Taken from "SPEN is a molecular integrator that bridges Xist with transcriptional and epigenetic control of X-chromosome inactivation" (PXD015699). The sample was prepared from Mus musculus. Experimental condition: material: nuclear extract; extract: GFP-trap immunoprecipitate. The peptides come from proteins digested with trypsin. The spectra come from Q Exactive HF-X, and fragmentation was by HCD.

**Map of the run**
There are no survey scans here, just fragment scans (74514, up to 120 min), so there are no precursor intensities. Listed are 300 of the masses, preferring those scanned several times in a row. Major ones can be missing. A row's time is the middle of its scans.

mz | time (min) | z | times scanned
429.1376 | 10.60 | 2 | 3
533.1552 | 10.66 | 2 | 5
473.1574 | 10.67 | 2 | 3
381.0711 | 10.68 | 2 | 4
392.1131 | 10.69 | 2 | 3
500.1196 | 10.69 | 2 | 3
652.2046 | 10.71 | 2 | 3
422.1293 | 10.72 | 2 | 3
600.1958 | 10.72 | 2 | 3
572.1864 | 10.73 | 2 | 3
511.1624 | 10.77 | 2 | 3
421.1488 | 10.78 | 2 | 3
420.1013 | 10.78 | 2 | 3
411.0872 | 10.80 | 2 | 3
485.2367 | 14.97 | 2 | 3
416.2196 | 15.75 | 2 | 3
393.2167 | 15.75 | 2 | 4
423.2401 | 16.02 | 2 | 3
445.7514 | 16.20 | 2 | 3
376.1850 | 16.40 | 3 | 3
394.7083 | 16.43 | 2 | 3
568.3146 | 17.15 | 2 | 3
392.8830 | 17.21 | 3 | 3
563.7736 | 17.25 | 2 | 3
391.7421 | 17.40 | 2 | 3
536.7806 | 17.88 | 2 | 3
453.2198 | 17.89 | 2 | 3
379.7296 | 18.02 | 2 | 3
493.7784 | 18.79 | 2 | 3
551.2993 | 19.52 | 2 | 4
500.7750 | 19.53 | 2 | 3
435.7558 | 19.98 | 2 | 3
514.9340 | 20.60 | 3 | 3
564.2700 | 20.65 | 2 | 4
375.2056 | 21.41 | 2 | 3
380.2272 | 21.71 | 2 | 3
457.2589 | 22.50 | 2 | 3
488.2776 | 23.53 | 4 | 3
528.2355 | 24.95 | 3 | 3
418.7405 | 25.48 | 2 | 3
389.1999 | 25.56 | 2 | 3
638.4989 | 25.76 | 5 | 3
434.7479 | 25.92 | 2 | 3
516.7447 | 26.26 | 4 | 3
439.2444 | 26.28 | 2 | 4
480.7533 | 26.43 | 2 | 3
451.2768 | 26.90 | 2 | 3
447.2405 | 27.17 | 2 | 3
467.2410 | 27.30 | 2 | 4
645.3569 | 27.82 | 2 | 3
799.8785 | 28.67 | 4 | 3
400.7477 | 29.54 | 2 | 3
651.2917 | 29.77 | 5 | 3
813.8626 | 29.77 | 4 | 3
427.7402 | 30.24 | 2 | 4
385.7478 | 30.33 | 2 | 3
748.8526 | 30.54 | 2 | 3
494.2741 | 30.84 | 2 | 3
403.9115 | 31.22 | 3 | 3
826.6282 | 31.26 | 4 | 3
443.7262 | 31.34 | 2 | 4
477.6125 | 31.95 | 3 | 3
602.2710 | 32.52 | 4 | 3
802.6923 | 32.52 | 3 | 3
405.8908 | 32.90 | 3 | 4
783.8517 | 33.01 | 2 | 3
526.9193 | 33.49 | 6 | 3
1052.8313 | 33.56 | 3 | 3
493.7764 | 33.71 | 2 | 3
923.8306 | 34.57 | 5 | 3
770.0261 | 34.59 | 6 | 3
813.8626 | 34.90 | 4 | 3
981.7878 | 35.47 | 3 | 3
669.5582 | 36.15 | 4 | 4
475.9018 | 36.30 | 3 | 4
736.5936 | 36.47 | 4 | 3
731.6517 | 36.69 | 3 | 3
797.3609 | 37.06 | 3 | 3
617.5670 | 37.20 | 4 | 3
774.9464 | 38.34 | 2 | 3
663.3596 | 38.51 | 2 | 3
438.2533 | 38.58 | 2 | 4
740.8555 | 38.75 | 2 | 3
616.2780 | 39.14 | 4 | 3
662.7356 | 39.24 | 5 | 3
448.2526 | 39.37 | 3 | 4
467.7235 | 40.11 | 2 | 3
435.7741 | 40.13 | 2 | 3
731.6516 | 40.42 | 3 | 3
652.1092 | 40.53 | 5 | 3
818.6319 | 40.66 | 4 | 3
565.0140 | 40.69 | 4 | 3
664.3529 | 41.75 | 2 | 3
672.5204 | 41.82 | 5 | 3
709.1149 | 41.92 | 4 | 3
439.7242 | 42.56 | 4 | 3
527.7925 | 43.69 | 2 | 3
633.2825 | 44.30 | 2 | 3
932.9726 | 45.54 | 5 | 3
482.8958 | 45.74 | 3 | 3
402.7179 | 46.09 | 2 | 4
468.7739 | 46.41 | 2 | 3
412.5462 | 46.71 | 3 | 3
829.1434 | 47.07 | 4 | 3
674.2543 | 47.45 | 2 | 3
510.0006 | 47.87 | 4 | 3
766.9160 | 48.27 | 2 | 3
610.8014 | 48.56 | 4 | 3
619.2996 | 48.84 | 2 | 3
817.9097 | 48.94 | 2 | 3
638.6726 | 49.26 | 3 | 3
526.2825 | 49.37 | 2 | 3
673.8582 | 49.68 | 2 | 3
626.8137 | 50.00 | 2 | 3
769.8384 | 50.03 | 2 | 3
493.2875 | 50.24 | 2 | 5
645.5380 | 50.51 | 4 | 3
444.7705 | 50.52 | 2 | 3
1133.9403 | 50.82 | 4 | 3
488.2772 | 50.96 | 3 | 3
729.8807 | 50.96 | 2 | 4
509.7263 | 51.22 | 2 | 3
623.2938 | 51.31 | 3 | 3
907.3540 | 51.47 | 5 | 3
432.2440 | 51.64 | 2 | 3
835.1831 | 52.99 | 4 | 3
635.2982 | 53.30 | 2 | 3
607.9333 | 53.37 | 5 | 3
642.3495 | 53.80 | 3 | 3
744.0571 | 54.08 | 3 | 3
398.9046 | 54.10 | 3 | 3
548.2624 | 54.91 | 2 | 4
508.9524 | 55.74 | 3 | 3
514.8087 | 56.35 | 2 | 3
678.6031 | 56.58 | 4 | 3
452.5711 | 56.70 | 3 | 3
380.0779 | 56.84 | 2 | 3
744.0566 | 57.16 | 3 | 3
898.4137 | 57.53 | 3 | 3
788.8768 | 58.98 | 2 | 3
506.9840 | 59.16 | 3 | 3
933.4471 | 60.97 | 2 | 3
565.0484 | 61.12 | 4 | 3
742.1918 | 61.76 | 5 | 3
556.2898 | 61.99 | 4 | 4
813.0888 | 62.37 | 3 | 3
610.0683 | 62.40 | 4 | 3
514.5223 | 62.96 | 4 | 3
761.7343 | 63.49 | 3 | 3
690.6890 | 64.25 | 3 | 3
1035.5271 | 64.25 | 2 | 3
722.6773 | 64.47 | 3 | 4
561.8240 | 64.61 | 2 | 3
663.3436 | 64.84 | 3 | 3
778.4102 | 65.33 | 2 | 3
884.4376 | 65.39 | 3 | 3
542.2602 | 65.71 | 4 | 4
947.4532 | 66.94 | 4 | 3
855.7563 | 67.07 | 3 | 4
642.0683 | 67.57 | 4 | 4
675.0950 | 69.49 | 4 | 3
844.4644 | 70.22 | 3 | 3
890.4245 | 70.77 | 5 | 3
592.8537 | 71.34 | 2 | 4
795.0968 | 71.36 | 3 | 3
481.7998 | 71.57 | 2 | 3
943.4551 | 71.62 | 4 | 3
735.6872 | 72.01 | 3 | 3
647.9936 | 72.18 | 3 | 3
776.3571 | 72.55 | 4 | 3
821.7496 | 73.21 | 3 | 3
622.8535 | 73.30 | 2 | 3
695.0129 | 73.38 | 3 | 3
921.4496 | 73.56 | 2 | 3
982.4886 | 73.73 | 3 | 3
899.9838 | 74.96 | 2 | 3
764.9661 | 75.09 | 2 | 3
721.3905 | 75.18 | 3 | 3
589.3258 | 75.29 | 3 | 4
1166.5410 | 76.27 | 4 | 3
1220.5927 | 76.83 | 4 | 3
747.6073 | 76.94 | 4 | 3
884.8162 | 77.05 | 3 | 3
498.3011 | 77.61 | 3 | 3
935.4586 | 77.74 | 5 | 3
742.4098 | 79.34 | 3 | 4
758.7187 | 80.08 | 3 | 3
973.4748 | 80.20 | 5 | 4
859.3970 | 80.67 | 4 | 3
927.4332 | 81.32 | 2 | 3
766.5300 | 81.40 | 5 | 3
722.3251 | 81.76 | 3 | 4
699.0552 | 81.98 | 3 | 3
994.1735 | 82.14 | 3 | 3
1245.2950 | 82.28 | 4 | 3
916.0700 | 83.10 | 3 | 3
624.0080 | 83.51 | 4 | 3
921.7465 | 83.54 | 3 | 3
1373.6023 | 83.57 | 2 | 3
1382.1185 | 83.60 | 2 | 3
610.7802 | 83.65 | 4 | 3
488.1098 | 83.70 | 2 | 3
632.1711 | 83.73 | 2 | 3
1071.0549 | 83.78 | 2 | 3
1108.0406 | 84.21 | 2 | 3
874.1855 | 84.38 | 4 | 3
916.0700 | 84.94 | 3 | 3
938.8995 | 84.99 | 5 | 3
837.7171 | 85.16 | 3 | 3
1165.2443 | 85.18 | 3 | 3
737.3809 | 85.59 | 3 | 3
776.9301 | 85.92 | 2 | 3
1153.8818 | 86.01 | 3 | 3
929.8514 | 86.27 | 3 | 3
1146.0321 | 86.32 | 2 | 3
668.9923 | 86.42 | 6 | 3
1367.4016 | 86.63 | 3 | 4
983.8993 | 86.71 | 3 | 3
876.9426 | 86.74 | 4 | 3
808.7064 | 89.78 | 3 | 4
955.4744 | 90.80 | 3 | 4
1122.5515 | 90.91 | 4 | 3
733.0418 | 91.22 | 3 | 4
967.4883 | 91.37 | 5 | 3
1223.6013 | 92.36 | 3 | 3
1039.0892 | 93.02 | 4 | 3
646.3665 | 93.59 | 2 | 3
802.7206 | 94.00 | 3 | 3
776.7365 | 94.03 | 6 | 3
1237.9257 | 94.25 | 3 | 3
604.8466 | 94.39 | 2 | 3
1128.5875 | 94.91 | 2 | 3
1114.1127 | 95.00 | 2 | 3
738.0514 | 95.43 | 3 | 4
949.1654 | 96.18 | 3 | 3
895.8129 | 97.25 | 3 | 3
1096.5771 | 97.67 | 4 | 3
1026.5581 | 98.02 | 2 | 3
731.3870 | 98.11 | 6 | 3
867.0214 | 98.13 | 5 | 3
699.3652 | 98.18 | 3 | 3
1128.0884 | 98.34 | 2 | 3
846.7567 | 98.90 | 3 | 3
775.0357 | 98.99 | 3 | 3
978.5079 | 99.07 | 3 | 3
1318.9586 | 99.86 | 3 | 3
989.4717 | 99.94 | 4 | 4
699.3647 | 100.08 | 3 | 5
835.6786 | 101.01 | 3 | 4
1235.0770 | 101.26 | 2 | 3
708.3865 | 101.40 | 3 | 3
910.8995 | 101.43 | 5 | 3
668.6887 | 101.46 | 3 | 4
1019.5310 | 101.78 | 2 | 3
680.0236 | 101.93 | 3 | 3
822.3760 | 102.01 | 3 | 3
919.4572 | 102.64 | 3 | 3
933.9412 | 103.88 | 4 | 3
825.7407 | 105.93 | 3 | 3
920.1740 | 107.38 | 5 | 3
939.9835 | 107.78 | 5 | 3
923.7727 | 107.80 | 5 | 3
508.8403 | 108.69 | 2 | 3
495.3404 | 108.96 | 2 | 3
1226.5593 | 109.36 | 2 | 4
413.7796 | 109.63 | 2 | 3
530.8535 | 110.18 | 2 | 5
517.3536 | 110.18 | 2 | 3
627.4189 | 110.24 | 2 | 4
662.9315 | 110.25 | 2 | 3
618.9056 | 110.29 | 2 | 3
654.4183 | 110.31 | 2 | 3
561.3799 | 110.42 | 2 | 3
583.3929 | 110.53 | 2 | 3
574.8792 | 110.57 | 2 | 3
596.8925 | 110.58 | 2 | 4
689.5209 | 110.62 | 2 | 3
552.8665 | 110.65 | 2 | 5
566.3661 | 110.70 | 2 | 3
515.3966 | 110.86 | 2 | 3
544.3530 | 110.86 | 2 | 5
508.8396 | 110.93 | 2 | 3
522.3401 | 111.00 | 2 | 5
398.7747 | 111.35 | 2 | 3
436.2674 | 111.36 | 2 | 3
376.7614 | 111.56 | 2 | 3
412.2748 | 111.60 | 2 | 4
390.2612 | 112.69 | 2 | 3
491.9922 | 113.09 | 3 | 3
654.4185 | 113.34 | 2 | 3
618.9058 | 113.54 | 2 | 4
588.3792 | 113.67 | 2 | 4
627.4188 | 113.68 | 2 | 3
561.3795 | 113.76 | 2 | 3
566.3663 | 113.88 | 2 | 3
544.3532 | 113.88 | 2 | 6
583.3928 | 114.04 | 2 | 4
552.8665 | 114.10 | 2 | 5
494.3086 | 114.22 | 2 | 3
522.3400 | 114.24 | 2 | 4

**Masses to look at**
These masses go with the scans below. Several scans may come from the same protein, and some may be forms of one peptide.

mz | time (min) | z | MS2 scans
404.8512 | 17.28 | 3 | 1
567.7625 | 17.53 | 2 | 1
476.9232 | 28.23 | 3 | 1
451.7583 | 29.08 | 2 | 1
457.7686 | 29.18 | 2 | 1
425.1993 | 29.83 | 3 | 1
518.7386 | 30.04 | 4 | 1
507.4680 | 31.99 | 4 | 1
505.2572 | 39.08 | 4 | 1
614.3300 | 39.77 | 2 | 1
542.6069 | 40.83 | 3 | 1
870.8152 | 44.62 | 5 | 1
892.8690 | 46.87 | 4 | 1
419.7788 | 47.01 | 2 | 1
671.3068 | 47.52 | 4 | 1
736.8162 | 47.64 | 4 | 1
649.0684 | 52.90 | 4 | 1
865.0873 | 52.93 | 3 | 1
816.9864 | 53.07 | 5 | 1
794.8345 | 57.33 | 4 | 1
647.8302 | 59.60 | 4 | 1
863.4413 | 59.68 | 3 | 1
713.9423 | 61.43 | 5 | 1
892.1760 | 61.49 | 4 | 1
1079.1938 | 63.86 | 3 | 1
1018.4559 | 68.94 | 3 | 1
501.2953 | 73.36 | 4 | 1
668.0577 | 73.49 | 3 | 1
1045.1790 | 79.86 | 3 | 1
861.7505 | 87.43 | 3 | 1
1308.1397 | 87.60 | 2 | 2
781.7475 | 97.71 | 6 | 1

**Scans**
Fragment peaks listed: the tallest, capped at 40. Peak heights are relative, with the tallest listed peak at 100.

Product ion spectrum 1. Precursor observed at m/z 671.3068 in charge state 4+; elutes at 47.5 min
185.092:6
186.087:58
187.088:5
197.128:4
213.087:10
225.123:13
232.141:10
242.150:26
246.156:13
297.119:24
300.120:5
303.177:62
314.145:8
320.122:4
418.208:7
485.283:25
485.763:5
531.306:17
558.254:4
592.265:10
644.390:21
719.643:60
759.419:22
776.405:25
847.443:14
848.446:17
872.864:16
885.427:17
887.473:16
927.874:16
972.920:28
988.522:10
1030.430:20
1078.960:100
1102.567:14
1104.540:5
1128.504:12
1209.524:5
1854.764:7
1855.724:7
Interpreted peaks: 303.177 y2; 418.208 y3; 872.864 y13++; 972.920 y15++; 1030.430 y16++; 1078.960 y17++; 719.643 y17+++; 1128.504 y18++; 242.150 b2; 225.123 b2-NH3; 185.092 internal PD-CO; 186.087 internal QG; 197.128 internal VP; 213.087 internal PD; 300.120 internal PDS; 314.145 internal QGQ; 187.088 internal QG isotope
Candidate peptides:
#1 IQGQVPDSLTDDREEEEHWDQR (prob. 90%)
Source protein: Histone-lysine N-methyltransferase SETD2 (Setd2, E9Q5F9)

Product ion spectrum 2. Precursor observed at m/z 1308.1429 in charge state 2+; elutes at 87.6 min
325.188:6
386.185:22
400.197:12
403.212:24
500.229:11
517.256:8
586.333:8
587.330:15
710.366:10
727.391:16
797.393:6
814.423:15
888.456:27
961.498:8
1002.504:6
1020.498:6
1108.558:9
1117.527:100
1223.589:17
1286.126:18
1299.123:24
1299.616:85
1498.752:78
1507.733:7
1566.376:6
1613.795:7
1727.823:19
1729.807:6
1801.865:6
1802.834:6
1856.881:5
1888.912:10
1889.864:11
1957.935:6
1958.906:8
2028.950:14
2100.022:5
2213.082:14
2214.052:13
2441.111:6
Interpreted peaks: 403.212 y3; 517.256 y4; 727.391 y6; 814.423 y7; 961.498 y8; 1108.558 y9; 1498.752 y12; 1613.795 y13; 1727.823 y14; 1856.881 y15; 1957.935 y16; 2028.950 y17; 587.330 b5; 888.456 b8; 1002.504 b9; 1117.527 b10; 1507.733 b13; 1801.865 b15; 1888.912 b16; 2213.082 b19; 386.185 y3-NH3; 500.229 y4-NH3; 710.366 y6-NH3; 797.393 y7-NH3; 1299.123 precursor-H2O++; 1299.616 precursor-NH3++; 325.188 internal PLN
Candidate peptides:
#1 GLPYRATENDIYNFFSPLNPMR (prob. 99%)
Source protein: Heterogeneous nuclear ribonucleoprotein H2 (Hnrnph2, P70333)

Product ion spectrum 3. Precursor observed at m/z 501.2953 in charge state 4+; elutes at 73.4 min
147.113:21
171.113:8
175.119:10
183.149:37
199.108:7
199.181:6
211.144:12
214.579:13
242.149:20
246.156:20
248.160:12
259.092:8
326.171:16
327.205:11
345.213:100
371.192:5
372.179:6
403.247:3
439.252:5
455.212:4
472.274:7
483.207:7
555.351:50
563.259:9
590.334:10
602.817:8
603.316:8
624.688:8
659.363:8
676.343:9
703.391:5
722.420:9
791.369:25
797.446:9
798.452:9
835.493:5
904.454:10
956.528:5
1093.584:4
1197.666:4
Interpreted peaks: 147.113 y1; 248.160 y2; 345.213 y3; 555.351 y5; 403.247 y7++; 242.149 b2; 371.192 b3; 1197.666 b10; 327.205 y3-H2O; 483.207 b4-NH3; 590.334 b10-H2O++; 171.113 internal PT-CO; 183.149 internal LP-CO; 199.108 internal PT; 211.144 internal LP; 259.092 internal EE; 372.179 internal EEI; 472.274 internal KTLE
Candidate peptides:
#1 LQEEIIKTLEHLPIPTK (prob. 90%)
Source protein: Histone-lysine N-methyltransferase SETD2 (Setd2, E9Q5F9)

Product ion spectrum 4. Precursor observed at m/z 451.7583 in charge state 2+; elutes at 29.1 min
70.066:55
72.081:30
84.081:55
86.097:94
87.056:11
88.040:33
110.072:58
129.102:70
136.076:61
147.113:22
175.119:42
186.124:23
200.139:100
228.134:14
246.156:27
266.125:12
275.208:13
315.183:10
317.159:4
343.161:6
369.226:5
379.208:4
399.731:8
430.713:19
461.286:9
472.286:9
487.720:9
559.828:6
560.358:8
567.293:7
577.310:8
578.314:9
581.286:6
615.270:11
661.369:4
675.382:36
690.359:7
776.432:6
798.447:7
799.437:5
Interpreted peaks: 147.113 y1; 275.208 y2; 461.286 y3; 560.358 y4; 675.382 y5; 228.134 b2; 343.161 b3; 129.102 y1-H2O; 87.056 a1; 200.139 a2; 72.081 V immonium; 84.081 K-NH3 immonium; 86.097 L/I immonium; 88.040 D immonium
Candidate peptides:
#1 NIDVWKK (prob. 99%)
Source protein: RNA cytosine C(5)-methyltransferase NSUN2 (Nsun2, Q1HFZ0)

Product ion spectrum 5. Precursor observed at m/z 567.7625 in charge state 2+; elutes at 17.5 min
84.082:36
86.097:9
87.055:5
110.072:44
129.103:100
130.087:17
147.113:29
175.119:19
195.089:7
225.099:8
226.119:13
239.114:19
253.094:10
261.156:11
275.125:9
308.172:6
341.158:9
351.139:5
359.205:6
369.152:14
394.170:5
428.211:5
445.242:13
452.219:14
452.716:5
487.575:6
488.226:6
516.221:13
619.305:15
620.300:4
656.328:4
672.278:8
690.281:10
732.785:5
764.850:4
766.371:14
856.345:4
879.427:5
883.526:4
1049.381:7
Interpreted peaks: 147.113 y1; 261.156 y2; 445.242 y4; 619.305 y6; 766.371 y7; 452.219 y8++; 369.152 b4; 516.221 b5; 690.281 b7; 394.170 b8++; 129.103 y1-H2O; 130.087 y1-NH3; 428.211 y4-NH3; 351.139 b4-H2O; 672.278 b7-H2O; 341.158 a4; 488.226 a5; 225.099 internal SH; 84.082 K-NH3 immonium; 87.055 N immonium; 110.072 H immonium
Candidate peptides:
#1 SGSHFSSPSNK (prob. 99%)
Source protein: Histone-lysine N-methyltransferase SETD2 (Setd2, E9Q5F9)

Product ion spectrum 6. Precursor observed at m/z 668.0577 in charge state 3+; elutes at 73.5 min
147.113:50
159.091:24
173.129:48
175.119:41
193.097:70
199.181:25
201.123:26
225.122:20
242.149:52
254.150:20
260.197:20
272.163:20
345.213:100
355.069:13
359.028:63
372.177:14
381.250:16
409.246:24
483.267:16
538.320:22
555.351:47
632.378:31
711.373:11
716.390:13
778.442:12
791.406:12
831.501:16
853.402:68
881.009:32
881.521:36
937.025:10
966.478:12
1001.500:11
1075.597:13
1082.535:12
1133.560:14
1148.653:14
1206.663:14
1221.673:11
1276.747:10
Same neutral mass as scan 3, at another charge and at about the same time. The peaks in common include scan 3's b2, y1, y3 and y5.
Interpreted peaks: 147.113 y1; 345.213 y3; 555.351 y5; 1148.653 y10; 1276.747 y11; 881.009 y15++; 242.149 b2; 538.320 y5-NH3; 225.122 b2-NH3; 372.177 internal EEI; 409.246 internal PIPT
Candidate peptides:
#1 LQEEIIKTLEHLPIPTK (prob. 90%)
Source protein: Histone-lysine N-methyltransferase SETD2 (Setd2, E9Q5F9)

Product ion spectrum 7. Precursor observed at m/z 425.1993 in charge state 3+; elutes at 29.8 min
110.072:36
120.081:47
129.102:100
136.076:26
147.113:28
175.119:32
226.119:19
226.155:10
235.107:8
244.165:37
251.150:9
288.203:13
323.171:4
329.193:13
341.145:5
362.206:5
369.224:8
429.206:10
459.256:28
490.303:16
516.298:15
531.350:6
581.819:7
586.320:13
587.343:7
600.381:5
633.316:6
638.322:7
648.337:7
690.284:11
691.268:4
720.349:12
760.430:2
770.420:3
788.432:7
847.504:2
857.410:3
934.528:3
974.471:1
Interpreted peaks: 175.119 y1; 288.203 y2; 633.316 y5; 720.349 y6; 857.410 y7; 429.206 y7++; 110.072 H immonium
Candidate peptides:
#1 MDGLHSSEELR (prob. 99%)
Source protein: Histone-lysine N-methyltransferase SETD2 (Setd2, E9Q5F9)

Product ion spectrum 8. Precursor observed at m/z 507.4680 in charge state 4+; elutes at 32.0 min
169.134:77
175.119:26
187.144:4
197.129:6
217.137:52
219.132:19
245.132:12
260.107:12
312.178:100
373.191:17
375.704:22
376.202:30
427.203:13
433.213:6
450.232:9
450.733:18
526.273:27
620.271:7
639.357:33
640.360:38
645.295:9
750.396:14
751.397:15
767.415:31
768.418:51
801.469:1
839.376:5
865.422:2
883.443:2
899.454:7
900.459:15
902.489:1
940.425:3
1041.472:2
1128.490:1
Interpreted peaks: 175.119 y1; 645.295 y5; 839.376 y7; 940.425 y8; 1041.472 y9; 620.271 y11-NH3++
Candidate peptides:
#1 YGDGGSSFQSTTGHCVHMR (prob. 90%)
Source protein: Heterogeneous nuclear ribonucleoprotein H2 (Hnrnph2, P70333)

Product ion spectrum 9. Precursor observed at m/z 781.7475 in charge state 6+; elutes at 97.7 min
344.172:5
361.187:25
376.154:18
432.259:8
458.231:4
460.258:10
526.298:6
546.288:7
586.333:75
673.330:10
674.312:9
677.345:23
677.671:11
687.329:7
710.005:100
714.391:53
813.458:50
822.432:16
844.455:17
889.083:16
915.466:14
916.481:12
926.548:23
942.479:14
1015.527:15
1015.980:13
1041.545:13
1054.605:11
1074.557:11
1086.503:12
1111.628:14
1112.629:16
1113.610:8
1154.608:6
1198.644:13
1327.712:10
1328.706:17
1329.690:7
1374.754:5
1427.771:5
Interpreted peaks: none made
Candidate peptides: none found

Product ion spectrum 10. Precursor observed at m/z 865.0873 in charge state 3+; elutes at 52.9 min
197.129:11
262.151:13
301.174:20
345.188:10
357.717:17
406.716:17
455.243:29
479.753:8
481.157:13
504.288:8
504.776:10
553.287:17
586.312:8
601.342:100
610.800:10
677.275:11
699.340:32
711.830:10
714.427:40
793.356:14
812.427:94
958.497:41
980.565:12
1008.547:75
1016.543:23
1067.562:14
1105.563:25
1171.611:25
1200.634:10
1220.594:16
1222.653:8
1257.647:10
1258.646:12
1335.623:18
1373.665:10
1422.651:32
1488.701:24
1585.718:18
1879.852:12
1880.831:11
Interpreted peaks: 262.151 y2; 504.288 y4; 601.342 y5; 301.174 y5++; 714.427 y6; 357.717 y6++; 958.497 y8; 479.753 y8++; 1105.563 y9; 553.287 y9++; 1220.594 y10; 610.800 y10++; 1335.623 y11; 1422.651 y12; 711.830 y12++; 1585.718 y13; 793.356 y13++; 345.188 b3; 699.340 b6; 812.427 b7; 406.716 b7++; 455.243 b8++; 1008.547 b9; 504.776 b9++; 1171.611 b10; 586.312 b10++; 1258.646 b11; 1373.665 b12; 1488.701 b13; 1879.852 b16; 197.129 internal PV; 481.157 internal YSDD; 677.275 internal PVYSDD
Candidate peptides:
#1 TSRPQELPVYSDDFEDLPNKSR (prob. 99%)
Source protein: Histone-lysine N-methyltransferase SETD2 (Setd2, E9Q5F9)

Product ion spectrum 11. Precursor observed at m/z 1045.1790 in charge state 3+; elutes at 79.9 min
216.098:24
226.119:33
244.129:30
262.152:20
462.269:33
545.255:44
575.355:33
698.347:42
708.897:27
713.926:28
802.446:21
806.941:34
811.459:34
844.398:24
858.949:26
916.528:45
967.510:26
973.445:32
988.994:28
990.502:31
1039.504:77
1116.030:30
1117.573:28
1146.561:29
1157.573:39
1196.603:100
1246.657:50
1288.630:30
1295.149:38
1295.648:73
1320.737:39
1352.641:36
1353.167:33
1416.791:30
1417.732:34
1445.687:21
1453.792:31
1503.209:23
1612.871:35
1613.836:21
Interpreted peaks: 262.152 y2; 462.269 y4; 575.355 y5; 916.528 y8; 1246.657 y11; 1416.791 y13; 708.897 y13++; 858.949 y16++; 988.994 y18++; 1295.149 y24++; 1352.641 y25++; 1445.687 y27++; 1503.209 y28++; 244.129 b2; 545.255 b5; 844.398 b8; 973.445 b9; 1157.573 b11; 1288.630 b12; 226.119 b2-H2O; 1039.504 precursor-NH3+++; 1295.648 y24++ isotope
Candidate peptides:
#1 KDSVDGELEALMENGEGLSDKNQVLSLSR (prob. 99%)
Source protein: Histone-lysine N-methyltransferase SETD2 (Setd2, E9Q5F9)

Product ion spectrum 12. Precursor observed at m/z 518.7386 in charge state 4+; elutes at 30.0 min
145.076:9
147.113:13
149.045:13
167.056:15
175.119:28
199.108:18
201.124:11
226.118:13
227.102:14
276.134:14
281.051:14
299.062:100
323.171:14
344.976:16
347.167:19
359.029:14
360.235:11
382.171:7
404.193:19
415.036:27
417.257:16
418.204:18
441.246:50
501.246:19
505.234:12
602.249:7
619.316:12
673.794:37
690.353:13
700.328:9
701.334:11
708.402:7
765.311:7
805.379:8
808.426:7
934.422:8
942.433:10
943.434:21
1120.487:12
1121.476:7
Interpreted peaks: 147.113 y1; 360.235 y3; 417.257 y4; 619.316 y6; 690.353 y7; 805.379 y8; 934.422 y9; 1120.487 y11; 673.794 y13++; 276.134 b2; 404.193 b3; 501.246 b4; 323.171 internal QPP
Candidate peptides:
#1 FQQPPQPEGEEDASDGGRK (prob. 99%)
Source protein: RNA cytosine C(5)-methyltransferase NSUN2 (Nsun2, Q1HFZ0)

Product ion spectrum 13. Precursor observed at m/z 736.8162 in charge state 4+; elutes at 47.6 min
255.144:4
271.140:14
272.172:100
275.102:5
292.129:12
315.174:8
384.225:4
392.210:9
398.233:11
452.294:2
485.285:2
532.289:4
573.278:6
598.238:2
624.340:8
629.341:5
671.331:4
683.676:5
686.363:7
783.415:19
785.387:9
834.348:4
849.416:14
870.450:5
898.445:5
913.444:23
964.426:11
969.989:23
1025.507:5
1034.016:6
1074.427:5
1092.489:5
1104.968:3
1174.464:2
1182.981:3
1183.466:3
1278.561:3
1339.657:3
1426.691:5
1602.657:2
Interpreted peaks: 272.172 y2; 573.278 y4; 964.426 y8; 1092.489 y9; 1278.561 y10; 292.129 b2; 1104.968 b19++; 255.144 y2-NH3; 275.102 b2-NH3
Candidate peptides:
#1 YQQSTEHYGGTHNYWQGNGYWDPR (prob. 90%)
Source protein: Histone-lysine N-methyltransferase SETD2 (Setd2, E9Q5F9)
Probably co-isolated: AAQLQQLDRADESPGPPYPR, charge 3, m/z 737.04; its peaks: 271.140 b3; 384.225 b4; 532.289 y4; 629.341 y5; 686.363 y6; 783.415 y7; 870.450 y8; 1339.657 b12; 1426.691 b13

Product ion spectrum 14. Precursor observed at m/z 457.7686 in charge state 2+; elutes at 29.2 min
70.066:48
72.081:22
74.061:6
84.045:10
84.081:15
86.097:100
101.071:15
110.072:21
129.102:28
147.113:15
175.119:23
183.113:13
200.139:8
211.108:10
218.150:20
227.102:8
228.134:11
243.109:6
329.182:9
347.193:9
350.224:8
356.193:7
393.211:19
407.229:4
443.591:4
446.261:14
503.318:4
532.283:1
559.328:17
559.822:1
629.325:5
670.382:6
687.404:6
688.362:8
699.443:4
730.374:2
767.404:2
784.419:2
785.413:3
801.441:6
Interpreted peaks: 147.113 y1; 218.150 y2; 347.193 y3; 446.261 y4; 687.404 y6; 801.441 y7; 228.134 b2; 356.193 b3; 129.102 y1-H2O; 329.182 y3-H2O; 670.382 y6-NH3; 784.419 y7-NH3; 211.108 b2-NH3; 200.139 a2; 243.109 internal NQ; 72.081 V immonium; 84.045 E-H2O immonium; 84.081 K-NH3 immonium; 86.097 L/I immonium; 101.071 Q immonium
Candidate peptides:
#1 LNQLVEAK (prob. 99%)
Source protein: Cell division cycle protein 23 homolog (Cdc23, Q8BGZ4)

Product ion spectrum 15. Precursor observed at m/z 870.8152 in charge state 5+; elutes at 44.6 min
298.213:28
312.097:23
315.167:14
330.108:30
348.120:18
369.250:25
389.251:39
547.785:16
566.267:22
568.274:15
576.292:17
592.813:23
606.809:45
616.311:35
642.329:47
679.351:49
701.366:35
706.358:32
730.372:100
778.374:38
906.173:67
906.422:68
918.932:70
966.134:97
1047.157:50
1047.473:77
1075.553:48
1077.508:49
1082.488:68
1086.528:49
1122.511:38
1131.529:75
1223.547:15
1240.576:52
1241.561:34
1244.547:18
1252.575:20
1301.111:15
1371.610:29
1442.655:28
Interpreted peaks: 389.251 y3; 730.372 y6; 547.785 y9++; 576.292 y10++; 701.366 y12++; 616.311 y16+++; 315.167 b3; 566.267 b5; 679.351 b6; 1075.553 b10; 606.809 b11++; 642.329 b12++; 706.358 b13++; 1252.575 b24++
Candidate peptides:
#1 KADNHLPDIAHAQSDGVDSTSQTDSRSDHLGHLNPEDTLR (prob. 90%)
Source protein: Histone-lysine N-methyltransferase SETD2 (Setd2, E9Q5F9)

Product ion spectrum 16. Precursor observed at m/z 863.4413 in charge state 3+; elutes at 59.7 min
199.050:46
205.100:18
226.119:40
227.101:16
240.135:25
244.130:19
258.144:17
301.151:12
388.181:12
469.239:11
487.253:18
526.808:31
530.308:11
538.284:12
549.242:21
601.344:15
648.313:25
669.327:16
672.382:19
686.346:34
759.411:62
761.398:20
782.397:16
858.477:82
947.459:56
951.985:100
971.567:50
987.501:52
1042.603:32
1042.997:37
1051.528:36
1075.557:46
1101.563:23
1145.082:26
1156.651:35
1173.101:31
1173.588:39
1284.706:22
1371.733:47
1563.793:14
Interpreted peaks: 549.242 y4; 648.313 y5; 761.398 y6; 947.459 y8; 1075.557 y9; 538.284 y9++; 1563.793 y14; 782.397 y14++; 951.985 y17++; 987.501 y18++; 1051.528 y19++; 1173.101 y22++; 244.130 b2; 301.151 b3; 388.181 b4; 487.253 b5; 686.346 b7; 226.119 b2-H2O; 227.101 b2-NH3; 469.239 b5-H2O; 669.327 b7-NH3
Candidate peptides:
#1 DKGSVQAPEISSNSIKDALVMNER (prob. 99%)
Source protein: Histone-lysine N-methyltransferase SETD2 (Setd2, E9Q5F9)

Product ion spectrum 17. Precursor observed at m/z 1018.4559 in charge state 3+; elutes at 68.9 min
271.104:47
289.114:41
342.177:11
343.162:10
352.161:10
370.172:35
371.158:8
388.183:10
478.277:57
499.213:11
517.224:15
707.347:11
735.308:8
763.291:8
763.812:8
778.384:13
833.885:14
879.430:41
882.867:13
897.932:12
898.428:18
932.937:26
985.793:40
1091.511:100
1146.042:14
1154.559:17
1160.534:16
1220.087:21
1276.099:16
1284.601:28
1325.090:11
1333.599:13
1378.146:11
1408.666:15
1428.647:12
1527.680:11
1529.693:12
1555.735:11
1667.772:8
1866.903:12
Interpreted peaks: 478.277 y4; 707.347 y6; 778.384 y7; 879.430 y8; 1091.511 y10; 735.308 y13++; 763.812 y14++; 882.867 y16++; 1146.042 y20++; 1333.599 y23++; 289.114 b3; 388.183 b4; 517.224 b5; 763.291 b7; 898.428 b16++; 1160.534 y11-H3PO4; 1428.647 y14-H3PO4; 1529.693 y15-H3PO4; 833.885 y16-H3PO4++; 897.932 y17-H3PO4++; 1154.559 y21-H3PO4++; 1220.087 y22-H3PO4++; 1284.601 y23-H3PO4++; 1325.090 y23-NH3++; 271.104 b3-H2O; 370.172 b4-H2O; 371.158 b4-NH3; 499.213 b5-H2O; 1408.666 b12-H2O; 932.937 b17-H3PO4++; 985.793 precursor-H3PO4+++
Candidate peptides:
#1 SNSVEMDWVLKHTGPNS(ph)PDTANDGFVR (prob. 99%)
Source protein: Heterogeneous nuclear ribonucleoprotein H2 (Hnrnph2, P70333)

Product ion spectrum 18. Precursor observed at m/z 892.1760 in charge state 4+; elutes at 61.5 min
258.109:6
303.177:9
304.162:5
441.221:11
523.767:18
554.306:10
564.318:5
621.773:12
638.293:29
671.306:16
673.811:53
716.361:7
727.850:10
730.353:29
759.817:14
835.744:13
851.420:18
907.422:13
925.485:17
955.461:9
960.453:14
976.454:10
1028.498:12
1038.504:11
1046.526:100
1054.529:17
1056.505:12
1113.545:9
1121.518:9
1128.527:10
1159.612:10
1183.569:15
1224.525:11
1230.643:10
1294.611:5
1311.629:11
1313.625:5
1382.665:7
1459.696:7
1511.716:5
Interpreted peaks: 304.162 y2; 441.221 y3; 554.306 y4; 925.485 y8; 1054.529 y9; 1183.569 y10; 1311.629 y11; 1382.665 y12; 1511.716 y13; 1056.505 y19++; 851.420 y23+++; 621.773 b10++; 671.306 b11++; 727.850 b12++; 907.422 b16++; 1294.611 y11-NH3; 1224.525 b10-H2O
Candidate peptides:
#1 GFSWENRHNNVLSGQSLQEAQEEGNSILHER (prob. 90%)
Source protein: Histone-lysine N-methyltransferase SETD2 (Setd2, E9Q5F9)

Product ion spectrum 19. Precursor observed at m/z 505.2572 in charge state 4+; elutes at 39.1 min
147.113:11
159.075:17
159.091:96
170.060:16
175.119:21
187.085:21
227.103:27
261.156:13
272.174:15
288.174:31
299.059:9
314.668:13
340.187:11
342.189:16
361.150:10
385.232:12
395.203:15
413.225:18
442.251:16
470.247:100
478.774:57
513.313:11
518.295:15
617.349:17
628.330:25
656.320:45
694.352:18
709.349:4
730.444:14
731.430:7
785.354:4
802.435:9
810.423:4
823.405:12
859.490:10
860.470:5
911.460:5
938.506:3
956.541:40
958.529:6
Interpreted peaks: 147.113 y1; 261.156 y2; 518.295 y4; 730.444 y6; 859.490 y7; 956.541 y8; 478.774 y8++; 342.189 b3; 413.225 b4; 470.247 b5; 656.320 b6; 385.232 a4; 442.251 a5; 628.330 a6; 227.103 internal PE; 340.187 internal PEI; 159.091 W immonium
Candidate peptides:
#1 RGQAGWEGGYPEIVKENK (prob. 99%)
Source protein: RNA cytosine C(5)-methyltransferase NSUN2 (Nsun2, Q1HFZ0)

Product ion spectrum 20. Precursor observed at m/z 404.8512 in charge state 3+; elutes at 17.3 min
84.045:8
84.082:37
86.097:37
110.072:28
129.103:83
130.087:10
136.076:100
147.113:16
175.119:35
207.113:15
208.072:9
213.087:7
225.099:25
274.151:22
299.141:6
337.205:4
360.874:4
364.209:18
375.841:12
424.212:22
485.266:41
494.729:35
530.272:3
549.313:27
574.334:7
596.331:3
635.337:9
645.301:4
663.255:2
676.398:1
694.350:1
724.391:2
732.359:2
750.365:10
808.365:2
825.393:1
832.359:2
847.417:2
Interpreted peaks: 175.119 y1; 274.151 y4++; 825.393 y6; 494.729 y7++; 375.841 y8+++; 225.099 b2; 530.272 y4-NH3; 645.301 y5-NH3; 808.365 y6-NH3; 84.045 E-H2O immonium; 110.072 H immonium; 136.076 Y immonium
Candidate peptides:
#1 SHYYDSERR (prob. 98%)
Source protein: Histone-lysine N-methyltransferase SETD2 (Setd2, E9Q5F9)

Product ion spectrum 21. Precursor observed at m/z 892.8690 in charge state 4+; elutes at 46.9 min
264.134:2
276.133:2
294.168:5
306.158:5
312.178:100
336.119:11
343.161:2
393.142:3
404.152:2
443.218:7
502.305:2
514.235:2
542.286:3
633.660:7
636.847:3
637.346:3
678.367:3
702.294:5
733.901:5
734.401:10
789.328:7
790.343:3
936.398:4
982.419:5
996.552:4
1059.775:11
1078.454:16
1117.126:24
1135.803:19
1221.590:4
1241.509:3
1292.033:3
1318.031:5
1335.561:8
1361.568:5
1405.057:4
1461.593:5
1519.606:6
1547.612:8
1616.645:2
Interpreted peaks: 306.158 y2; 443.218 y3; 542.286 y4; 343.161 b3
Candidate peptides:
#1 DLNYCFSGM(ox)SDHRYGDGGSSFQSTTGHCVHMR (prob. 60%)
Source protein: Heterogeneous nuclear ribonucleoprotein H2 (Hnrnph2, P70333), if the peptide is right

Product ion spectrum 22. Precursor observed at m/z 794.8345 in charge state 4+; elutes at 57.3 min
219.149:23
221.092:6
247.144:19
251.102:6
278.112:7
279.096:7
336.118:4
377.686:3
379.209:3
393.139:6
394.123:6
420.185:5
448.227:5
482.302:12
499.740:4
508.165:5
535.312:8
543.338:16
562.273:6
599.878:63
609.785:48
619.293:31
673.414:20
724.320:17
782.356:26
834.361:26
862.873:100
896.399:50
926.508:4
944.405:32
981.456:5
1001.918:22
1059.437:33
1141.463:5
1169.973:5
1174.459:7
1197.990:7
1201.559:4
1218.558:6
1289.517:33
Interpreted peaks: 379.209 y3; 535.312 y4; 499.740 y9++; 1218.558 y11; 609.785 y11++; 724.320 y13++; 834.361 y15++; 862.873 y16++; 944.405 y17++; 1001.918 y18++; 1059.437 y19++; 1197.990 y22++; 448.227 b4; 562.273 b6; 619.293 b7; 782.356 b8; 896.399 b10; 1289.517 b13; 981.456 y9-NH3; 221.092 internal YG; 251.102 internal YD-CO; 278.112 internal YN; 279.096 internal YD; 336.118 internal GYD; 393.139 internal YND; 394.123 internal YDD
Candidate peptides:
#1 RGAYGGGYGGYDDYGGYNDGYGFGSDRFGR (prob. 99%)
Source protein: Heterogeneous nuclear ribonucleoprotein H2 (Hnrnph2, P70333)

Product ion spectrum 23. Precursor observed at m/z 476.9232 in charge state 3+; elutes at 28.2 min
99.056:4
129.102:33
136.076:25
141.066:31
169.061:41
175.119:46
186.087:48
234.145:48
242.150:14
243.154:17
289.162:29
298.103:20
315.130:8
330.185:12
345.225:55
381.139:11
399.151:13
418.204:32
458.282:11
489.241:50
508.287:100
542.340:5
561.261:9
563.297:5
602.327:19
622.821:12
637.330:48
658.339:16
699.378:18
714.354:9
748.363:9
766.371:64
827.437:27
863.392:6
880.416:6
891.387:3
Interpreted peaks: 175.119 y1; 289.162 y3; 418.204 y4; 489.241 y5; 602.327 y6; 622.821 y12++; 658.339 y13++; 699.378 b7; 827.437 b8; 563.297 y11-H2O++
Candidate peptides:
#1 IATRGAEQLAEGGR (prob. 99%)
Source protein: RNA cytosine C(5)-methyltransferase NSUN2 (Nsun2, Q1HFZ0)
Probably co-isolated: ANEEYGLR, charge 2, m/z 476.23; its peaks: 186.087 b2; 315.130 b3; 345.225 y3; 508.287 y4; 637.330 y5; 766.371 y6; 880.416 y7

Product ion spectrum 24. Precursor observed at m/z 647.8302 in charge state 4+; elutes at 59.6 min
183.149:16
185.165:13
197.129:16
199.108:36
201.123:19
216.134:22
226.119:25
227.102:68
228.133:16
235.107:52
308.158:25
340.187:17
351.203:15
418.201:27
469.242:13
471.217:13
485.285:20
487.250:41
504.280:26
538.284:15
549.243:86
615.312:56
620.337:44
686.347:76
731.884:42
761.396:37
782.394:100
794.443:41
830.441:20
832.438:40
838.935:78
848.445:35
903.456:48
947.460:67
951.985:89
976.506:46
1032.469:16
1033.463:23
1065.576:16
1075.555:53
Same neutral mass as scan 16, in a different charge state and at about the same time. The peaks in common include scan 16's b7, y4, y6, y8, y9, y9++, y14++ and y17++.
Interpreted peaks: 418.201 y3; 549.243 y4; 761.396 y6; 832.438 y7; 947.460 y8; 1075.555 y9; 538.284 y9++; 782.394 y14++; 838.935 y15++; 903.456 y16++; 951.985 y17++; 487.250 b5; 615.312 b6; 308.158 b6++; 686.347 b7; 226.119 b2-H2O; 227.102 b2-NH3; 469.242 b5-H2O; 216.134 a2; 201.123 internal IS; 228.133 internal VQ; 340.187 internal PEI
Candidate peptides:
#1 DKGSVQAPEISSNSIKDALVMNER (prob. 99%)
Source protein: Histone-lysine N-methyltransferase SETD2 (Setd2, E9Q5F9)

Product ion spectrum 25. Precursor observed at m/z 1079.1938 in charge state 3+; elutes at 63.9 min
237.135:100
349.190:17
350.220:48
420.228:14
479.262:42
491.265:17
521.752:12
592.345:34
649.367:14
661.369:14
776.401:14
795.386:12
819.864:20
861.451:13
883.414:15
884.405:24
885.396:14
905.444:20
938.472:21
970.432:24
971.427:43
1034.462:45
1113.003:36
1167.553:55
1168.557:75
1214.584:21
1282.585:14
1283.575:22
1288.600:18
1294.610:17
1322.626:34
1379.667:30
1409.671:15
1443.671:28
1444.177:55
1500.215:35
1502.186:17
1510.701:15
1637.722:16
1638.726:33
Interpreted peaks: 349.190 y3; 420.228 y4; 491.265 y5; 661.369 y7; 776.401 y8; 905.444 y9; 521.752 y10++; 1214.584 y12; 795.386 y15++; 1322.626 y26++; 1443.671 y28++; 1500.215 y29++; 237.135 b2; 350.220 b3; 479.262 b4; 592.345 b5; 649.367 b6; 861.451 b8; 1444.177 y28++ isotope
Candidate peptides:
#1 VHIEIGPDGRVTGEADVEFATHEDAVAAMAK (prob. 99%)
Source protein: Heterogeneous nuclear ribonucleoprotein H2 (Hnrnph2, P70333)

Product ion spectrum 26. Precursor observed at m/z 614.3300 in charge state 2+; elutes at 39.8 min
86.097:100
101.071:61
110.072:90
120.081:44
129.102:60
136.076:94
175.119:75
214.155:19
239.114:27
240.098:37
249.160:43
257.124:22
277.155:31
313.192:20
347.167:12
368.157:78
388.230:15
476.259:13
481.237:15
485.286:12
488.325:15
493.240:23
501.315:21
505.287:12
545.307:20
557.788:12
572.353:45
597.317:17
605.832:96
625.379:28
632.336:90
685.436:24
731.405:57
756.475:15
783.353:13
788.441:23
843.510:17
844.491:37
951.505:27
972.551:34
Interpreted peaks: 175.119 y1; 488.325 y4; 625.379 y5; 313.192 y5++; 788.441 y6; 951.505 y7; 476.259 y7++; 557.788 y8++; 277.155 b2; 249.160 a2; 86.097 L/I immonium; 110.072 H immonium; 136.076 Y immonium
Candidate peptides:
#1 IYYYHVITR (prob. 99%)
Source protein: Histone-lysine N-methyltransferase SETD2 (Setd2, E9Q5F9)
Probably co-isolated: VLRKEPATTSALALVNR, charge 3, m/z 613.70; its peaks: 388.230 y3; 501.315 y4; 572.353 y5; 685.436 y6; 756.475 y7; 843.510 y8

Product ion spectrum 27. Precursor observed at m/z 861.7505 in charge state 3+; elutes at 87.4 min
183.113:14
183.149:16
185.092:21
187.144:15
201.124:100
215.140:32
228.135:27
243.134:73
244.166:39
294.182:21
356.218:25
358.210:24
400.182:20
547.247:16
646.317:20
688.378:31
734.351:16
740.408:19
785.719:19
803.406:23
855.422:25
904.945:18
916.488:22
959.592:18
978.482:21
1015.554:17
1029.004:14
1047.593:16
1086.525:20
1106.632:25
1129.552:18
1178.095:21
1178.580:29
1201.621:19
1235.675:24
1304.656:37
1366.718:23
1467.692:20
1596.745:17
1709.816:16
Interpreted peaks: 294.182 y2; 688.378 y5; 803.406 y6; 916.488 y7; 1015.554 y8; 1201.621 y10; 1467.692 y12; 734.351 y12++; 1596.745 y13; 1709.816 y14; 855.422 y14++; 904.945 y15++; 978.482 y16++; 1029.004 y17++; 1129.552 y19++; 785.719 y20+++; 201.124 a2; 185.092 internal PS; 215.140 internal LE-CO; 243.134 internal LE; 400.182 internal PSNT; 646.317 internal PSNTFV
Candidate peptides:
#1 DLPSNTFVLEYCGEVLDHKEFK (prob. 99%)
Source protein: Histone-lysine N-methyltransferase SETD2 (Setd2, E9Q5F9)

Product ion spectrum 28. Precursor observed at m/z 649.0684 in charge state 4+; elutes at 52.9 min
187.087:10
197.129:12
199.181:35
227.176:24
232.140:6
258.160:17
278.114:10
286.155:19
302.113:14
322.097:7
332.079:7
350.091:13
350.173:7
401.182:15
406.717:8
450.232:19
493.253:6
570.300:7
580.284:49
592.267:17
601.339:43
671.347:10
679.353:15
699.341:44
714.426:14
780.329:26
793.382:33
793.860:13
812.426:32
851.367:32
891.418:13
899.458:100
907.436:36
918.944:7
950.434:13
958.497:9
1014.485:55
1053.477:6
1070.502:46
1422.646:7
Same neutral mass as scan 10, in a different charge state and at about the same time. Shared peaks include that scan's b6, b7, b7++, y5, y6, y8 and y12.
Interpreted peaks: 601.339 y5; 714.426 y6; 958.497 y8; 1422.646 y12; 891.418 y15++; 570.300 b5; 699.341 b6; 350.173 b6++; 812.426 b7; 406.717 b7++; 671.347 a6
Candidate peptides:
#1 TSRPQELPVYSDDFEDLPNKSR (prob. 90%)
Source protein: Histone-lysine N-methyltransferase SETD2 (Setd2, E9Q5F9)
Probably co-isolated: LLYNNVSNFGR, charge 2, m/z 648.84; its peaks: 227.176 b2; 232.140 y2; 493.253 y4; 580.284 y5; 679.353 y6; 907.436 y8; 1070.502 y9

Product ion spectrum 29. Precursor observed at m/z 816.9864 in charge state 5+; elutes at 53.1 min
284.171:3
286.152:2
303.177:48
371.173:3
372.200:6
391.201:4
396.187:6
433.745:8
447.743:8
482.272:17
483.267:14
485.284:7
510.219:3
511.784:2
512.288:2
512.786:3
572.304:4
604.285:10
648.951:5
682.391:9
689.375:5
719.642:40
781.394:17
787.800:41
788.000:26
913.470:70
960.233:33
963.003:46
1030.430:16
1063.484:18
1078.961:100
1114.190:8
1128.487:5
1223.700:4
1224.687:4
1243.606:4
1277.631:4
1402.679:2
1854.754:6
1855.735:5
Relative to scan 1, the neutral mass is about 1398.70 Da heavier. Shared peaks include scan 1's y2, y16++, y17++ and y17+++.
Interpreted peaks: 303.177 y2; 604.285 y4; 371.173 y5++; 510.219 y11+++; 648.951 y15+++; 1030.430 y16++; 1078.961 y17++; 719.642 y17+++; 372.200 b4; 781.394 b9; 391.201 b9++; 447.743 b10++; 483.267 b11++; 1243.606 b13; 913.470 b18++; 963.003 b19++; 1114.190 b31+++; 286.152 y2-NH3
Candidate peptides:
#1 SAGRPPGTGLAYDRIQGQVPDSLTDDREEEEHWDQR (prob. 90%)
Source protein: Histone-lysine N-methyltransferase SETD2 (Setd2, E9Q5F9)

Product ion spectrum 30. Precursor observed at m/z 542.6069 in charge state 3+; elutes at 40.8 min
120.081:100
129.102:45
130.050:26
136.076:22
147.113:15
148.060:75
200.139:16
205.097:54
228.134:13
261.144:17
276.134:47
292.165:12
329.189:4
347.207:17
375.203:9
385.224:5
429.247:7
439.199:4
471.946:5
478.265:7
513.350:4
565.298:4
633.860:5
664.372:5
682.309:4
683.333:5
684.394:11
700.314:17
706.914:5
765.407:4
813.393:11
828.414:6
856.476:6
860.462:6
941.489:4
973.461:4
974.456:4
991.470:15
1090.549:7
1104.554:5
Interpreted peaks: 148.060 y1; 261.144 y2; 205.097 b2; 276.134 b3; 375.203 b4; 683.333 b12++; 130.050 y1-H2O; 347.207 a4; 228.134 internal GAV; 292.165 internal YK; 700.314 internal PKEDTE; 120.081 F immonium; 136.076 Y immonium
Candidate peptides:
#1 FGAVYKPKEDTELE (prob. 90%)
Source protein: Histone-lysine N-methyltransferase SETD2 (Setd2, E9Q5F9)

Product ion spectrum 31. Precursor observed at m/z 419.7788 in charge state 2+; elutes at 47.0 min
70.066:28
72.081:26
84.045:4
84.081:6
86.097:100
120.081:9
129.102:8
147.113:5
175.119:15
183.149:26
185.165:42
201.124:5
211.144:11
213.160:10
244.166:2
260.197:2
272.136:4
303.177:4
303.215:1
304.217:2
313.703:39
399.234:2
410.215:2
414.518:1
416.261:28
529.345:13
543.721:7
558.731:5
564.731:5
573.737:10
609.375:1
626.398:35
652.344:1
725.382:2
Interpreted peaks: 175.119 y1; 303.177 y2; 416.261 y3; 529.345 y4; 626.398 y5; 313.703 y5++; 213.160 b2; 399.234 y3-NH3; 609.375 y5-NH3; 185.165 a2; 183.149 internal LP-CO; 211.144 internal LP; 70.066 P immonium; 72.081 V immonium; 84.045 Q-NH3 immonium; 86.097 L/I immonium
Candidate peptides:
#1 VLPIIQR (prob. 99%)
Source protein: Histone-lysine N-methyltransferase SETD2 (Setd2, E9Q5F9)

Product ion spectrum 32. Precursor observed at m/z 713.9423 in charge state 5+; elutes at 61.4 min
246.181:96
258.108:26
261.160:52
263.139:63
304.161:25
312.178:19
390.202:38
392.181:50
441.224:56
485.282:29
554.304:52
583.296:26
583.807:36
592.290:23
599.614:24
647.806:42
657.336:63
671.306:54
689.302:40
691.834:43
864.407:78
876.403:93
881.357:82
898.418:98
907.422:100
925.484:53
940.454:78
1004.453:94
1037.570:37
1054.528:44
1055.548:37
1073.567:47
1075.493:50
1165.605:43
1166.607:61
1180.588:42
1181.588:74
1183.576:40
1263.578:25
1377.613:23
Same neutral mass as scan 18, at another charge and at about the same time. Shared peaks include that scan's b11++, b16++, y2, y3, y4, y8, y9 and y10.
Interpreted peaks: 304.161 y2; 441.224 y3; 554.304 y4; 925.484 y8; 1054.528 y9; 1183.576 y10; 592.290 y10++; 691.834 y12++; 671.306 b11++; 907.422 b16++; 647.806 y11-NH3++; 898.418 b16-H2O++
Candidate peptides:
#1 GFSWENRHNNVLSGQSLQEAQEEGNSILHER (prob. 90%)
Source protein: Histone-lysine N-methyltransferase SETD2 (Setd2, E9Q5F9)
Probably co-isolated: YVELFLNSTAGASGGAYEHR, charge 3, m/z 714.68; its peaks: 263.139 b2; 312.178 y2; 392.181 b3; 1004.453 y10; 1075.493 y11; 1263.578 y13; 1377.613 y14

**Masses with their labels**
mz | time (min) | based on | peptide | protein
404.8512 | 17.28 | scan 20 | SHYYDSERR | Setd2
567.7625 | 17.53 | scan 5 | SGSHFSSPSNK | Setd2
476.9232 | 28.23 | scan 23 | IATRGAEQLAEGGR | Nsun2
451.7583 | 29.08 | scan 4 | NIDVWKK | Nsun2
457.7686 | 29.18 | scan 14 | LNQLVEAK | Cdc23
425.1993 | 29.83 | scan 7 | MDGLHSSEELR | Setd2
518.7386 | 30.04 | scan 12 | FQQPPQPEGEEDASDGGRK | Nsun2
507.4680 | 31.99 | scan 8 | YGDGGSSFQSTTGHCVHMR | Hnrnph2
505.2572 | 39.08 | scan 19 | RGQAGWEGGYPEIVKENK | Nsun2
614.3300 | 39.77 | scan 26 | IYYYHVITR | Setd2
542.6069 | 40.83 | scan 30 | FGAVYKPKEDTELE | Setd2
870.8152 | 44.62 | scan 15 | KADNHLPDIAHAQSDGVDSTSQTDSRSDHLGHLNPEDTLR | Setd2
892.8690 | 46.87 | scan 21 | DLNYCFSGM(ox)SDHRYGDGGSSFQSTTGHCVHMR (uncertain) | Hnrnph2, if the peptide is right
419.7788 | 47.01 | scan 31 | VLPIIQR | Setd2
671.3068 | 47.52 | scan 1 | IQGQVPDSLTDDREEEEHWDQR | Setd2
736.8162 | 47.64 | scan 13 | YQQSTEHYGGTHNYWQGNGYWDPR | Setd2
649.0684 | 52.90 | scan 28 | TSRPQELPVYSDDFEDLPNKSR | Setd2
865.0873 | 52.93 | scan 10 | TSRPQELPVYSDDFEDLPNKSR | Setd2
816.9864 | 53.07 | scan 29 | SAGRPPGTGLAYDRIQGQVPDSLTDDREEEEHWDQR | Setd2
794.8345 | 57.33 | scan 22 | RGAYGGGYGGYDDYGGYNDGYGFGSDRFGR | Hnrnph2
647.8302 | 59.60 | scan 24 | DKGSVQAPEISSNSIKDALVMNER | Setd2
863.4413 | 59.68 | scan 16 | DKGSVQAPEISSNSIKDALVMNER | Setd2
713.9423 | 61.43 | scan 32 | GFSWENRHNNVLSGQSLQEAQEEGNSILHER | Setd2
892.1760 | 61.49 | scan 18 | GFSWENRHNNVLSGQSLQEAQEEGNSILHER | Setd2
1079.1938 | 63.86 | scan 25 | VHIEIGPDGRVTGEADVEFATHEDAVAAMAK | Hnrnph2
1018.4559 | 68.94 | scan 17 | SNSVEMDWVLKHTGPNS(ph)PDTANDGFVR | Hnrnph2
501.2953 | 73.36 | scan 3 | LQEEIIKTLEHLPIPTK | Setd2
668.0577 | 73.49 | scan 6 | LQEEIIKTLEHLPIPTK | Setd2
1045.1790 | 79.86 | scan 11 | KDSVDGELEALMENGEGLSDKNQVLSLSR | Setd2
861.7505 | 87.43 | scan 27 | DLPSNTFVLEYCGEVLDHKEFK | Setd2
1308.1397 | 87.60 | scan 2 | GLPYRATENDIYNFFSPLNPMR | Hnrnph2
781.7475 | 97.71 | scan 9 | unknown | -

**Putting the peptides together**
- Scans 1, 3, 5, 6, 7, 10, 11, 13, 15, 16, 18, 20, 24, 26, 27, 28, 29, 30, 31 and 32: 16 peptides of Histone-lysine N-methyltransferase SETD2 (Setd2, E9Q5F9). These scans cover residues 426-434, 924-954, 1126-1165, 1168-1189, 1219-1229, 1260-1330, 1337-1360, 1543-1564, 1686-1714, 1770-1786, 1794-1800, 2378-2386 and 2524-2537 of its 2537 residues.
- Scans 2, 8, 17, 22 and 25: 5 peptides of Heterogeneous nuclear ribonucleoprotein H2 (Hnrnph2, P70333). These scans cover residues 88-114, 233-262 and 276-347 of its 449 residues. Scan 21 may belong here too.
- Scans 4, 12, 19 and 23: 4 peptides of RNA cytosine C(5)-methyltransferase NSUN2 (Nsun2, Q1HFZ0). These scans cover residues 10-46, 280-286 and 302-315 of its 757 residues.